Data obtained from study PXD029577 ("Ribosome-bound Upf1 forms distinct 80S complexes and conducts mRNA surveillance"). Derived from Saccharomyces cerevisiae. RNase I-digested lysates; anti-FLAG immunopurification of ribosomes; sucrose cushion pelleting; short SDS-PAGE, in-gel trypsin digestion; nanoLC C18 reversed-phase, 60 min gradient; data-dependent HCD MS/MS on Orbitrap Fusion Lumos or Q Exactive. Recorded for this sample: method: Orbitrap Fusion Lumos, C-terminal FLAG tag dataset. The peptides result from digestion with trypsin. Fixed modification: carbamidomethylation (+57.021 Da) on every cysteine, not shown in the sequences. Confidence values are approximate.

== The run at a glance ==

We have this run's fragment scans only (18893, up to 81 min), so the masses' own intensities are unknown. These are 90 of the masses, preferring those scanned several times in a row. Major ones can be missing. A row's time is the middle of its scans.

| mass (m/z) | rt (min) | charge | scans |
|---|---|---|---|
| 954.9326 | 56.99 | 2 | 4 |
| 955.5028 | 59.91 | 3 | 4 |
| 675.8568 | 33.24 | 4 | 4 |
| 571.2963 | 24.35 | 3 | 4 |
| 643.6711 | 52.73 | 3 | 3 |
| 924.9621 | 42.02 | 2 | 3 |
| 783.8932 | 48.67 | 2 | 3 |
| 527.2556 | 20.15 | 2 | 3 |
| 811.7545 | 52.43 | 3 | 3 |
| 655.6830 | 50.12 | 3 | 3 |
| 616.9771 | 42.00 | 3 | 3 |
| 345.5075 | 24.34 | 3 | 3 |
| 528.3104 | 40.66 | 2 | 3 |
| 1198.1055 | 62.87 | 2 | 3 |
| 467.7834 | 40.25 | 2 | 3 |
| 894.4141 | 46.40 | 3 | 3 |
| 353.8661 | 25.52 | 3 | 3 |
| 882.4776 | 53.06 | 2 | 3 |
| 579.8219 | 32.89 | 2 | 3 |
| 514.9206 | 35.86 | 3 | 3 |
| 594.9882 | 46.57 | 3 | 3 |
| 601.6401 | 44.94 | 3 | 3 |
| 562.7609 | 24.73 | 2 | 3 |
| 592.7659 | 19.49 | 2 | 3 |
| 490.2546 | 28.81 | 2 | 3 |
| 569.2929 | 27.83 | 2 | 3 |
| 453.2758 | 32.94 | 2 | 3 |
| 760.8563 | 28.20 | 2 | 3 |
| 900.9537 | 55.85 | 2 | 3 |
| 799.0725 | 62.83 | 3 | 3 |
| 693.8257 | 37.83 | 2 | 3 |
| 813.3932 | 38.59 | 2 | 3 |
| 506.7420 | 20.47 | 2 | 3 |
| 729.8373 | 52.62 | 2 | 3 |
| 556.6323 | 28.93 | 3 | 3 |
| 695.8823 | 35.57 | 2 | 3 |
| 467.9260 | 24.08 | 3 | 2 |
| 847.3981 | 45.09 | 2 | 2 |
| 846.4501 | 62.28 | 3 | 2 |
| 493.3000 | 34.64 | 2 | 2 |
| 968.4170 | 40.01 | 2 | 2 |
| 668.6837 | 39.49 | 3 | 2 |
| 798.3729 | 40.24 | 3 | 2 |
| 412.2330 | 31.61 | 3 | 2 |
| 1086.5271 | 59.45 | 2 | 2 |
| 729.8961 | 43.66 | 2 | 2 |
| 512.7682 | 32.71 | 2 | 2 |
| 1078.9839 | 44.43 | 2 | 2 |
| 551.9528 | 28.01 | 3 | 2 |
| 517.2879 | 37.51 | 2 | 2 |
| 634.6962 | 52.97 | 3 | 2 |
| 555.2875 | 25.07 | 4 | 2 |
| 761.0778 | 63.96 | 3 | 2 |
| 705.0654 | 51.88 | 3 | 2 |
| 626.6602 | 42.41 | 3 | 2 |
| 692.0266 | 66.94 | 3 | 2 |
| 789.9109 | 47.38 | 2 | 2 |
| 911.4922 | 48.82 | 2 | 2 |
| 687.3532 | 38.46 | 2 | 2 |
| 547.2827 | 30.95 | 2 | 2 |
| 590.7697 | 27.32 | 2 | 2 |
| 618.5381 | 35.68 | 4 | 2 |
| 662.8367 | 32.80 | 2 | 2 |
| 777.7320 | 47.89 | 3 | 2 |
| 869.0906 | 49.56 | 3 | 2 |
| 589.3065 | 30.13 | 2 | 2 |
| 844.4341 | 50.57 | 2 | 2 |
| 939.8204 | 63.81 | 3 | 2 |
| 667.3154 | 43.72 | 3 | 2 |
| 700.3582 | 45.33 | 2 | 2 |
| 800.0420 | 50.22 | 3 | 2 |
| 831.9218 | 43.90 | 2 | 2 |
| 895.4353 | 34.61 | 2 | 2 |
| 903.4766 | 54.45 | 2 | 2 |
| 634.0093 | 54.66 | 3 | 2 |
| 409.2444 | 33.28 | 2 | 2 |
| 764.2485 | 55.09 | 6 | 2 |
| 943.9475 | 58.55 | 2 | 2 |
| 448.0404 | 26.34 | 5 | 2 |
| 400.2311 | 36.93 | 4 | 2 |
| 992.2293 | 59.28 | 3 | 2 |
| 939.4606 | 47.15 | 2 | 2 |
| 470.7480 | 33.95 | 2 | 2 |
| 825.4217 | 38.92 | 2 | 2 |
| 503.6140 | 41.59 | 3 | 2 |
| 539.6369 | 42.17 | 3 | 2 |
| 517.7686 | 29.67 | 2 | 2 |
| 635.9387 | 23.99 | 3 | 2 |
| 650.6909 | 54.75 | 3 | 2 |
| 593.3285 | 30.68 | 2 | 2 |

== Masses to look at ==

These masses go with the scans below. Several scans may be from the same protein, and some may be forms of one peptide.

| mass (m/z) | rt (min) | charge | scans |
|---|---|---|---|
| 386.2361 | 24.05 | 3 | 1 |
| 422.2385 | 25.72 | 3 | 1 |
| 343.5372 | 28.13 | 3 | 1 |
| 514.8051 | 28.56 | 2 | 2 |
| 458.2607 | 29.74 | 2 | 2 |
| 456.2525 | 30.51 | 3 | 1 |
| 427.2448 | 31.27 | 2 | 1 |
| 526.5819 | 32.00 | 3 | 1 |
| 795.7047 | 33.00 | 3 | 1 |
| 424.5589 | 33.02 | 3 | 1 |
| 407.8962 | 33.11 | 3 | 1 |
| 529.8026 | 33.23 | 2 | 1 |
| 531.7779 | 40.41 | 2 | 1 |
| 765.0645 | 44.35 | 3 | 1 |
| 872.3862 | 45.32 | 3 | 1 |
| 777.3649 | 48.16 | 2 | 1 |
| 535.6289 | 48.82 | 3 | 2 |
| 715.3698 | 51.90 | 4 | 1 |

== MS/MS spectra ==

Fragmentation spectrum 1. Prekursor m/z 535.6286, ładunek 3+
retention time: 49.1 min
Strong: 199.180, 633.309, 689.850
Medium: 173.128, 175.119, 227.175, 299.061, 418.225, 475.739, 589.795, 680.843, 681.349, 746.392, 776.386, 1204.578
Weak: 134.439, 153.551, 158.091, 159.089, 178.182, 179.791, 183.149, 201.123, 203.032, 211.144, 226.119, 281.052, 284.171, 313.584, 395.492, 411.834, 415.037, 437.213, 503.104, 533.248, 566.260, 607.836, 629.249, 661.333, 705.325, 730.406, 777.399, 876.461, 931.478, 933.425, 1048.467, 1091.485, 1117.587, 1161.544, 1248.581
Top candidate: IIISLDDLREFDR [firm]
From: DNA replication licensing factor MCM3 (MCM3, P24279)
Peak labels:
175.119: y1
437.213: y3
566.260: y4
418.225: y6++
475.739: y7++
533.248: y8++
589.795: y9++
633.309: y10++
689.850: y11++
746.392: y12++
227.175: b2
158.091: y1-NH3
705.325: y5-NH3
1048.467: y8-NH3
1161.544: y9-NH3
1248.581: y10-NH3
680.843: y11-H2O++
199.180: a2
173.128: int(IS-CO)
201.123: int(IS)
681.349: y11-H2O++ isotope

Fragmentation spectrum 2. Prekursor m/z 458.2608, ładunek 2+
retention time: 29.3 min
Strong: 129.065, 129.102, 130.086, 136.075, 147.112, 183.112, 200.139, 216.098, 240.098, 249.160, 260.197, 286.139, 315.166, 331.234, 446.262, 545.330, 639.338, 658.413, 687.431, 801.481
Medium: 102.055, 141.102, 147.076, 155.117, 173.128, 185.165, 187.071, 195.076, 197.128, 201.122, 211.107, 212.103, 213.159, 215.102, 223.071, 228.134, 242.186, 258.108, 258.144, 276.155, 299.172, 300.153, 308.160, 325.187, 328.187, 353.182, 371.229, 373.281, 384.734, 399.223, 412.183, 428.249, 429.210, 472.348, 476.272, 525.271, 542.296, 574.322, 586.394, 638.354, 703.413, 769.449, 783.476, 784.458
Top candidate: EQIVDALK [firm]
From: Pumilio homology domain family member 6 (PUF6, Q04373)
Peak labels:
147.112: y1
260.197: y2
331.234: y3
446.262: y4
545.330: y5
658.413: y6
258.108: b2
129.102: y1-H2O
130.086: y1-NH3
242.186: y2-H2O
428.249: y4-H2O
769.449: y7-NH3
384.734: y7-H2O++
240.098: b2-H2O
353.182: b3-H2O
102.055: a1
286.139: int(VDA)
300.153: int(DAL)
328.187: int(IVD)
399.223: int(IVDA)

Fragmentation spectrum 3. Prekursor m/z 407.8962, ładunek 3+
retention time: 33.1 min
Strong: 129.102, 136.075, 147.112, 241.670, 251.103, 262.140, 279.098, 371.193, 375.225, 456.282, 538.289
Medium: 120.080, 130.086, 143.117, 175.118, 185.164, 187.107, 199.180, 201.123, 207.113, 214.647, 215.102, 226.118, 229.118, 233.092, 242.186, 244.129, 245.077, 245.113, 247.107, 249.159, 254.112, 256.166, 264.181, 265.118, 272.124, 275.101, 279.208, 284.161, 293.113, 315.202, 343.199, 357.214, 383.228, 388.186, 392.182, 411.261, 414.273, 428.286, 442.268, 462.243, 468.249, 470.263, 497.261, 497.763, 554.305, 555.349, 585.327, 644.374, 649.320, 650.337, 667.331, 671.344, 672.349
Top candidate: LKDVVEYLDK [firm]
From: 26S proteasome regulatory subunit RPN8 (RPN8, Q08723)
Peak labels:
147.112: y1
262.140: y2
375.225: y3
538.289: y4
667.331: y5
242.186: b2
357.214: b3
456.282: b4
555.349: b5
129.102: y1-H2O
130.086: y1-NH3
244.129: y2-H2O
245.113: y2-NH3
649.320: y5-H2O
428.286: a4
187.107: int(DV-CO)
201.123: int(VE-CO)
215.102: int(DV)
229.118: int(VE)
265.118: int(EY-CO)
275.101: int(EY-H2O)
293.113: int(EY)
343.199: int(KDV)
392.182: int(VEY)
442.268: int(KDVV)
136.075: imm(Y)

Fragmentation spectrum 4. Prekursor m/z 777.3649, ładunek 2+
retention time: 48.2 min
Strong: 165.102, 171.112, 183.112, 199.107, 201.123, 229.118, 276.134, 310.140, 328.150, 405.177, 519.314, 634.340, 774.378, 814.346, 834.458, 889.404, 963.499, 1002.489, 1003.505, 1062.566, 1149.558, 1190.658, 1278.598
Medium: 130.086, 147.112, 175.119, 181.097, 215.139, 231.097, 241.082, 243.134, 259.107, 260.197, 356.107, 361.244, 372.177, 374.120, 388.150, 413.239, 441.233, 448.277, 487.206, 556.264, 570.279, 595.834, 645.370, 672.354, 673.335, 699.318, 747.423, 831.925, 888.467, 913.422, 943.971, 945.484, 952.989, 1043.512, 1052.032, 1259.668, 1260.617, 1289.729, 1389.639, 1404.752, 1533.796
Top candidate: FQEFLDTFTSYR [firm]
From: DNA replication licensing factor MCM3 (MCM3, P24279)
Peak labels:
175.119: y1
673.335: y5
774.378: y6
889.404: y7
1002.489: y8
1149.558: y9
1278.598: y10
276.134: b2
405.177: b3
1389.639: y11-NH3
259.107: b2-NH3
388.150: b3-NH3
Probable second peptide in the scan: LDPTEIEEDVKVESLDASTLK (3+), giving y1 147.112, b2 229.118, y2 260.197, y3 361.244, y4 448.277, y5 519.314, b5 556.264, y6 634.340, y7 747.423, y8 834.458, y9 963.499, y10 1062.566, y11 1190.658, y12 1289.729, y13 1404.752, y14 1533.796

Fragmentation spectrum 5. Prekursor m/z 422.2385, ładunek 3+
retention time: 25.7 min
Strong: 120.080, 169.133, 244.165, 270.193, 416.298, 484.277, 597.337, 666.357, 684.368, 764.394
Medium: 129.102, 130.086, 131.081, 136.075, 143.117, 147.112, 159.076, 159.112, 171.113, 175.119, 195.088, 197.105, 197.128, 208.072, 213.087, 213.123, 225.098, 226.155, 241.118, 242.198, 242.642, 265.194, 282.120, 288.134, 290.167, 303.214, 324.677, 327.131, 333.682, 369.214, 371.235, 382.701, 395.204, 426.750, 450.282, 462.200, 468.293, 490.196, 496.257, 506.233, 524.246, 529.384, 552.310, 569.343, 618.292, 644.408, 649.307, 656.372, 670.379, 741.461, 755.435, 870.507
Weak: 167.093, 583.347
Top candidate: SHGLEPDLLKR [firm]
From: Protein-lysine N-methyltransferase EFM2 (EFM2, P38347)
Peak labels:
175.119: y1
303.214: y2
416.298: y3
529.384: y4
265.194: y4++
644.408: y5
741.461: y6
371.235: y6++
870.507: y7
225.098: b2
282.120: b3
395.204: b4
524.246: b5
426.750: y7-H2O++
506.233: b5-H2O
197.105: a2

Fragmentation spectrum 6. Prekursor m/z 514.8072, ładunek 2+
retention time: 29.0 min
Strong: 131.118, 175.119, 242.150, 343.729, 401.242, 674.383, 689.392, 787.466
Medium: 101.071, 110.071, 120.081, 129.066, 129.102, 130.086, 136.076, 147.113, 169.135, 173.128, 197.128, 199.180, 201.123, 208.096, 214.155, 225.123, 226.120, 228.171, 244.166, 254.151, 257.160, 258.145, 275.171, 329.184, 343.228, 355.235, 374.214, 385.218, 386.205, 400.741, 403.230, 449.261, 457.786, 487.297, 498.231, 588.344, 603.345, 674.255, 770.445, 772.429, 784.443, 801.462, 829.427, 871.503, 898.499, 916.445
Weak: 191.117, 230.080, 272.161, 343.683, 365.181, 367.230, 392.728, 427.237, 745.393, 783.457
Top candidate: LQLASLQQK [firm]
From: Structural maintenance of chromosomes protein 3 (SMC3, P47037)
Peak labels:
147.113: y1
275.171: y2
403.230: y3
603.345: y5
674.383: y6
787.466: y7
242.150: b2
355.235: b3
129.102: y1-H2O
130.086: y1-NH3
257.160: y2-H2O
258.145: y2-NH3
385.218: y3-H2O
386.205: y3-NH3
329.184: y6-NH3++
770.445: y7-NH3
898.499: y8-NH3
449.261: y8-H2O++
225.123: b2-NH3
214.155: a2
173.128: int(SL-CO)
201.123: int(SL)
254.151: int(LAS-H2O)
272.161: int(LAS)
101.071: imm(Q)
Probable second peptide in the scan: AGIVTTLQAR (2+), giving b2 129.066, y1 175.119, y3 374.214, y4 487.297, y5 588.344, y6 689.392

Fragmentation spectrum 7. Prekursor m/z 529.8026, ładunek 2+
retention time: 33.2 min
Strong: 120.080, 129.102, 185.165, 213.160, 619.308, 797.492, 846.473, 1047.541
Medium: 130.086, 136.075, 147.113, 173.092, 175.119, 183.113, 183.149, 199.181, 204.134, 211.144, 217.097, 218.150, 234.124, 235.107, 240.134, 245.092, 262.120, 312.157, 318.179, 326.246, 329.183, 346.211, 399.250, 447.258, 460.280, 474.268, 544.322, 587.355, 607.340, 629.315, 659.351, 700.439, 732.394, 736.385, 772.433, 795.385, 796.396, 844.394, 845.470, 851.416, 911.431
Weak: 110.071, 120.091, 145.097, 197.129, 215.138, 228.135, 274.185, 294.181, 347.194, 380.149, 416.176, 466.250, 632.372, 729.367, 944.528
Top candidate: FNPLLQAGAK [firm]
From: DNA replication licensing factor MCM3 (MCM3, P24279)
Peak labels:
147.113: y1
218.150: y2
346.211: y4
474.268: y5
587.355: y6
294.181: y6++
700.439: y7
797.492: y8
399.250: y8++
262.120: b2
129.102: y1-H2O
130.086: y1-NH3
329.183: y4-NH3
245.092: b2-NH3
234.124: a2
120.080: imm(F)

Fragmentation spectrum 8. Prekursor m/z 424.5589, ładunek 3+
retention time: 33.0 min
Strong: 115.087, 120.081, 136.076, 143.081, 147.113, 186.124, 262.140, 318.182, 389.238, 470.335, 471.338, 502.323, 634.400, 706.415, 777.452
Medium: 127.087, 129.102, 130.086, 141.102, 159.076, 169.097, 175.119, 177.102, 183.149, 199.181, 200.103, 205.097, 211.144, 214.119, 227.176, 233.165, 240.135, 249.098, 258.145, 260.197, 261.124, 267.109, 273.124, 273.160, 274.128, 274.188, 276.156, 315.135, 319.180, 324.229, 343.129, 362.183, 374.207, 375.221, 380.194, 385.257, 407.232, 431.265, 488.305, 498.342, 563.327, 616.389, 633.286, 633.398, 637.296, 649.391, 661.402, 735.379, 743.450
Top candidate: EHLQEFIIDK [firm]
From: Pumilio homology domain family member 6 (PUF6, Q04373)
Peak labels:
147.113: y1
262.140: y2
375.221: y3
488.305: y4
267.109: b2
380.194: b3
637.296: b5
129.102: y1-H2O
130.086: y1-NH3
249.098: b2-H2O
362.183: b3-H2O
120.081: imm(F)

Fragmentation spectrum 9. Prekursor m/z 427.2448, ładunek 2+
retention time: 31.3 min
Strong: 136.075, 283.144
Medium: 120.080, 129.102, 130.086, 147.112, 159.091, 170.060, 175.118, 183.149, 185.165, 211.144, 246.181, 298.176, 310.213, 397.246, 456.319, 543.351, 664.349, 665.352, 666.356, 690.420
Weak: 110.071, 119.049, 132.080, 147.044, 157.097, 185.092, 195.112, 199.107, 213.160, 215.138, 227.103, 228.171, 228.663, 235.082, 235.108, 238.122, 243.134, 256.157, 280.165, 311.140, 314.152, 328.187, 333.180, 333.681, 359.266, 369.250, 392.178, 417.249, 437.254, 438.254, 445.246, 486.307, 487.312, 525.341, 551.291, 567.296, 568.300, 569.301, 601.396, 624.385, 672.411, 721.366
Top candidate: YFSPIVK [firm]
From: Pumilio homology domain family member 6 (PUF6, Q04373)
Peak labels:
147.112: y1
246.181: y2
359.266: y3
456.319: y4
228.663: y4++
543.351: y5
690.420: y6
311.140: b2
129.102: y1-H2O
130.086: y1-NH3
228.171: y2-H2O
525.341: y5-H2O
672.411: y6-H2O
283.144: a2
157.097: int(SP-CO)
183.149: int(PI-CO)
185.092: int(SP)
185.165: int(IV-CO)
211.144: int(PI)
213.160: int(IV)
235.108: int(FS)
280.165: int(SPI-H2O)
298.176: int(SPI)
310.213: int(PIV)
397.246: int(SPIV)
445.246: int(FSPI)
120.080: imm(F)
136.075: imm(Y)

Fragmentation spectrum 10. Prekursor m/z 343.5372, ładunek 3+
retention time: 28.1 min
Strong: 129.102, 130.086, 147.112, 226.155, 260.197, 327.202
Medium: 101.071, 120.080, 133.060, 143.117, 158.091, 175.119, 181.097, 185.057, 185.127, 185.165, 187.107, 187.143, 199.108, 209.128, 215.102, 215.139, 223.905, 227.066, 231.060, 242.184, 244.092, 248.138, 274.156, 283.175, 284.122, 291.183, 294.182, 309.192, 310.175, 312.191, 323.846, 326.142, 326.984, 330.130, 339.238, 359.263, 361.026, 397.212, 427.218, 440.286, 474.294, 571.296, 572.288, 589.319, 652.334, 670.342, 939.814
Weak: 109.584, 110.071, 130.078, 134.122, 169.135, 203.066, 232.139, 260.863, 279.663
Top candidate: KPTLDDVLK [firm]
From: Very-long-chain enoyl-CoA reductase (TSC13, Q99190)
Peak labels:
147.112: y1
260.197: y2
359.263: y3
474.294: y4
589.319: y5
226.155: b2
327.202: b3
440.286: b4
670.342: b6
129.102: y1-H2O
130.086: y1-NH3
242.184: y2-H2O
572.288: y5-NH3
209.128: b2-NH3
309.192: b3-H2O
310.175: b3-NH3
652.334: b6-H2O
181.097: int(PT-H2O)
187.107: int(DV-CO)
187.143: int(TL-CO)
199.108: int(PT)
203.066: int(DD-CO)
215.102: int(DV)
215.139: int(TL)
231.060: int(DD)
294.182: int(PTL-H2O)
312.191: int(PTL)
330.130: int(DDV)
427.218: int(PTLD)

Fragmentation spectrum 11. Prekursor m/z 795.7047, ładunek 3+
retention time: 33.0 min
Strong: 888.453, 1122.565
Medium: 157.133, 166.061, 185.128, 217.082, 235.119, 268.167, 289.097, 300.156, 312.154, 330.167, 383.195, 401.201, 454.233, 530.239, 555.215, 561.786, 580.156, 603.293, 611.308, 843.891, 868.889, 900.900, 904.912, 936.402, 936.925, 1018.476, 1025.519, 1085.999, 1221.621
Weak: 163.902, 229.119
Top candidate: ALTDLADSM[Oxidation]DDVPHPNASAVSSR [good]
From: DNA replication licensing factor MCM3 (MCM3, P24279)
Peak labels:
888.453: y9
1025.519: y10
1122.565: y11
561.786: y11++
1221.621: y12
611.308: y12++
900.900: y17++
936.402: y18++
185.128: b2
401.201: b4
868.889: y17-CH4SO++
268.167: b3-H2O
383.195: b4-H2O
157.133: a2
217.082: int(TD)
229.119: int(DL)
235.119: int(PH)
300.156: int(DLA)
312.154: int(DVP)
330.167: int(LTD)

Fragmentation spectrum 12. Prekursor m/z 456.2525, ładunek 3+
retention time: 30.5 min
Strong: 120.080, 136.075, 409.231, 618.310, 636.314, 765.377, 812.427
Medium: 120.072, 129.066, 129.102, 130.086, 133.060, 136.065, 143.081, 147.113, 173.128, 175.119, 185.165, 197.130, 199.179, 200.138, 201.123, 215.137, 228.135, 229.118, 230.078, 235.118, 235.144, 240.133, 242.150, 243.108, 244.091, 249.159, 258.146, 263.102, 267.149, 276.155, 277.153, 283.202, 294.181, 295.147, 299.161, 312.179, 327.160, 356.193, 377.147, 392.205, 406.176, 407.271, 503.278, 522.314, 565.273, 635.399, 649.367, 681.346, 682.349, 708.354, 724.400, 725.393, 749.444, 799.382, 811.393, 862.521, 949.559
Top candidate: AASSTSLNILPHR [firm]
From: DNA replication licensing factor MCM3 (MCM3, P24279)
Peak labels:
175.119: y1
312.179: y2
409.231: y3
522.314: y4
635.399: y5
749.444: y6
862.521: y7
949.559: y8
143.081: b2
618.310: b7
295.147: y2-NH3
392.205: y3-NH3

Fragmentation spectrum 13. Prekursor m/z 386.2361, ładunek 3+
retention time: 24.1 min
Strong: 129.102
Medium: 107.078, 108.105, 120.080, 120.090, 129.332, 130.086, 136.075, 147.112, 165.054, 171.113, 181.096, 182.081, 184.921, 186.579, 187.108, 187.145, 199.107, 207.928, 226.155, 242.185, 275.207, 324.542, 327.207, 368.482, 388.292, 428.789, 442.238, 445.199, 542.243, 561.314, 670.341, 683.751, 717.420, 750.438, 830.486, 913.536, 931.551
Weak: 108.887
Against scan 10, the neutral mass is about 128.10 Da heavier. The peaks in common include that scan's b2, b3, b6 and y1. Moved by the same mass: that scan's y2 to 388.292 (y3 here), y5 to 717.420 (y6 here).
Top candidate: KPTLDDVLKK [firm]
From: Very-long-chain enoyl-CoA reductase (TSC13, Q99190)
Peak labels:
147.112: y1
275.207: y2
388.292: y3
717.420: y6
830.486: y7
931.551: y8
226.155: b2
327.207: b3
670.341: b6
129.102: y1-H2O
130.086: y1-NH3
913.536: y8-H2O
542.243: int(PTLDD)

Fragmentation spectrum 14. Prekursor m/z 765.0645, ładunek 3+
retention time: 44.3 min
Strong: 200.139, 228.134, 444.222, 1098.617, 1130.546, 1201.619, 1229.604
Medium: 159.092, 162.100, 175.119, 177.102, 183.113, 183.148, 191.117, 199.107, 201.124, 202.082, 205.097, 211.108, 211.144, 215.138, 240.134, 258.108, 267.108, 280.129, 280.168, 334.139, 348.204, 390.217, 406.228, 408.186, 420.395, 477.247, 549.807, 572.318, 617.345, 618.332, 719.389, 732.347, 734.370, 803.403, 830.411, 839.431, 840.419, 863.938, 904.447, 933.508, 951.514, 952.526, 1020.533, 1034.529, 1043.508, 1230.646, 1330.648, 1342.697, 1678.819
Top candidate: NLSTSIPLHEPSLTADNLGWK [good]
From: Protein-lysine N-methyltransferase EFM2 (EFM2, P38347)
Peak labels:
390.217: y3
617.345: y5
803.403: y7
904.447: y8
1201.619: y11
1330.648: y12
734.370: y13++
839.431: y15++
228.134: b2
444.222: y8-NH3++
211.108: b2-NH3
830.411: b16-NH3++
200.139: a2
348.204: int(PLH)
477.247: int(PLHE)
159.092: imm(W)

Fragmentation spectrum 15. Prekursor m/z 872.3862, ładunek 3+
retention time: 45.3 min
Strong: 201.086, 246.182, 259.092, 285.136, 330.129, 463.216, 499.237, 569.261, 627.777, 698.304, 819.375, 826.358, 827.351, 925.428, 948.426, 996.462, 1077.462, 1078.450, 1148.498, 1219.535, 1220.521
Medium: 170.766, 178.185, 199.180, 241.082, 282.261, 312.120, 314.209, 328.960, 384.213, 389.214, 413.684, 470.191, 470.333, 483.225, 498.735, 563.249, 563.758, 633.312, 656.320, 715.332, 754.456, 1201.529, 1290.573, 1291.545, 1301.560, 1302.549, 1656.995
Top candidate: NPEEVEQVAEEAAAAEEGEEEEVK [good]
From: Small ribosomal subunit protein uS2B (RPS0B, P46654)
Peak labels:
246.182: y2
633.312: y5
819.375: y7
948.426: y8
1077.462: y9
1148.498: y10
1219.535: y11
1290.573: y12
470.191: b4
569.261: b5
698.304: b6
826.358: b7
925.428: b8
996.462: b9
1201.529: y11-H2O
201.086: int(AE)
241.082: int(EE-H2O)
259.092: int(EE)
312.120: int(AEE-H2O)
330.129: int(AEE)

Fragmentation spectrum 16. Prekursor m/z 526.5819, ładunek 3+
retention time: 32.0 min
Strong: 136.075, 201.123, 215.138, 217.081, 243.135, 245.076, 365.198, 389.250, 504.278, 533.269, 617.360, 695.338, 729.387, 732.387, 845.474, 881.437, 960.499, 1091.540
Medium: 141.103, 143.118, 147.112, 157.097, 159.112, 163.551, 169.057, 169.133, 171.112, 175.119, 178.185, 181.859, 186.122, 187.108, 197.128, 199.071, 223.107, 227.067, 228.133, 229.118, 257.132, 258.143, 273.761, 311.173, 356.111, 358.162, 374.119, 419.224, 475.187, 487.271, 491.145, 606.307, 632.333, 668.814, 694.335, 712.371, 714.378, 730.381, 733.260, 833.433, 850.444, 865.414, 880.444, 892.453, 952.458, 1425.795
Top candidate: LEDEMDIDLDGGKK [firm]
From: Ribosome biogenesis protein ALB1 (ALB1, P47019)
Peak labels:
147.112: y1
389.250: y4
504.278: y5
617.360: y6
732.387: y7
845.474: y8
960.499: y9
1091.540: y10
243.135: b2
358.162: b3
714.378: y7-H2O
215.138: a2
356.111: int(EDE-H2O)
374.119: int(EDE)
475.187: int(MDID)
491.145: int(DEMD)

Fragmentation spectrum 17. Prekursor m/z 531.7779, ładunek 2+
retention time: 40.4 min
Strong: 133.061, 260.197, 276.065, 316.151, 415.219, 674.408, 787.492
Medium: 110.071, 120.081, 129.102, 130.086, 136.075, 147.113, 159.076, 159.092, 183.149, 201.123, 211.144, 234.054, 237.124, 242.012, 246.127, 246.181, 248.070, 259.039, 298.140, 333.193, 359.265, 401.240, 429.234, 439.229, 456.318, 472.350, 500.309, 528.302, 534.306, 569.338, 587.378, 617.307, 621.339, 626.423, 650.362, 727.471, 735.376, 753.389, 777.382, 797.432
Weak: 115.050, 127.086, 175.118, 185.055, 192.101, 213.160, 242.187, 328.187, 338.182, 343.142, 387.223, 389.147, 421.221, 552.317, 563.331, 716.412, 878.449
Top candidate: DCISDLVLK [firm]
From: Pumilio homology domain family member 6 (PUF6, Q04373)
Peak labels:
147.113: y1
260.197: y2
359.265: y3
472.350: y4
587.378: y5
674.408: y6
787.492: y7
276.065: b2
389.147: b3
129.102: y1-H2O
130.086: y1-NH3
242.187: y2-H2O
248.070: a2
213.160: int(LV)
298.140: int(ISD-H2O)
316.151: int(ISD)
328.187: int(DLV)
415.219: int(SDLV)
429.234: int(ISDL)
Probable second peptide in the scan: SLHTISNLTGIPIVK (3+), giving b2 201.123, y2 246.181, b3 338.182, b4 439.229, y4 456.318, b5 552.317, y6 626.423, y7 727.471, b7 753.389

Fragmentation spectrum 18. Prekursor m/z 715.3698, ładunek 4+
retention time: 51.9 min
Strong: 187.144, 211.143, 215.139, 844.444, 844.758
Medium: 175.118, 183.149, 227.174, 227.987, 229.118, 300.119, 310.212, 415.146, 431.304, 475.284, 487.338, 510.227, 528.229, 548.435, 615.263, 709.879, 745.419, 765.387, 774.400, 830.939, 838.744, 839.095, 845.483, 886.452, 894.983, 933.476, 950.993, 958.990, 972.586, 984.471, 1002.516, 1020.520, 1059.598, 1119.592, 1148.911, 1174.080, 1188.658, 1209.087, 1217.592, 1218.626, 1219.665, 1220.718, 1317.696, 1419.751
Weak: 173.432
Top candidate: TILPSDDLSQQLETEESKVEEALKR [firm]
From: Probable GTPase-activating protein GYL1 (GYL1, Q04322)
Peak labels:
175.118: y1
487.338: y4
745.419: y6
972.586: y8
1059.598: y9
1188.658: y10
1317.696: y11
709.879: y12++
774.400: y13++
830.939: y14++
894.983: y15++
958.990: y16++
1002.516: y17++
1174.080: y20++
1217.592: y21++
215.139: b2
765.387: y13-H2O++
886.452: y15-NH3++
1209.087: y21-NH3++
310.212: b3-H2O
187.144: a2
183.149: int(LP-CO)
211.143: int(LP)
227.174: int(IL)
229.118: int(DL)
300.119: int(PSD)
415.146: int(PSDD)
528.229: int(PSDDL)
615.263: int(PSDDLS)

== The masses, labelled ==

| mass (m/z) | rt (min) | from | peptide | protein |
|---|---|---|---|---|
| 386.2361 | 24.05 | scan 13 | KPTLDDVLKK | TSC13 |
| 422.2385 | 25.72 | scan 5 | SHGLEPDLLKR | EFM2 |
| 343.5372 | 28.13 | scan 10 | KPTLDDVLK | TSC13 |
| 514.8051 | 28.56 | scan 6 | LQLASLQQK | SMC3 |
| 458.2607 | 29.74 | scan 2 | EQIVDALK | PUF6 |
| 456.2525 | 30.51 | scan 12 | AASSTSLNILPHR | MCM3 |
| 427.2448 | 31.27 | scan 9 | YFSPIVK | PUF6 |
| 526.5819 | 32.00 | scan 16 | LEDEMDIDLDGGKK | ALB1 |
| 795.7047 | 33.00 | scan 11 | ALTDLADSM[Oxidation]DDVPHPNASAVSSR | MCM3 |
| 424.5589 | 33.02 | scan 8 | EHLQEFIIDK | PUF6 |
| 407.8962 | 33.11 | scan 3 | LKDVVEYLDK | RPN8 |
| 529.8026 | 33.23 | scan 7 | FNPLLQAGAK | MCM3 |
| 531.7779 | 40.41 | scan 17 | DCISDLVLK | PUF6 |
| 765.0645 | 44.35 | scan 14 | NLSTSIPLHEPSLTADNLGWK | EFM2 |
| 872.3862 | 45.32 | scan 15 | NPEEVEQVAEEAAAAEEGEEEEVK | RPS0B |
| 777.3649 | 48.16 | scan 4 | FQEFLDTFTSYR | MCM3 |
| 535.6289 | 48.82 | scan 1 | IIISLDDLREFDR | MCM3 |
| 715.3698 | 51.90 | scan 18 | TILPSDDLSQQLETEESKVEEALKR | GYL1 |

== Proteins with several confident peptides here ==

- Scans 1, 4, 7, 11 and 12: 5 peptides of DNA replication licensing factor MCM3 (MCM3, P24279). These scans cover residues 28-39, 83-108, 128-150 and 625-634 of its 971 residues.
- Scans 2, 8, 9 and 17: 4 peptides of Pumilio homology domain family member 6 (PUF6, Q04373). These scans cover residues 159-167, 187-194, 418-427 and 444-450 of its 656 residues.
- Scans 5 and 14: 2 peptides of Protein-lysine N-methyltransferase EFM2 (EFM2, P38347). These scans cover residues 101-111 and 200-220 of its 419 residues.
- Scans 10 and 13: 2 peptides of Very-long-chain enoyl-CoA reductase (TSC13, Q99190). These scans cover residues 22-31 of its 310 residues.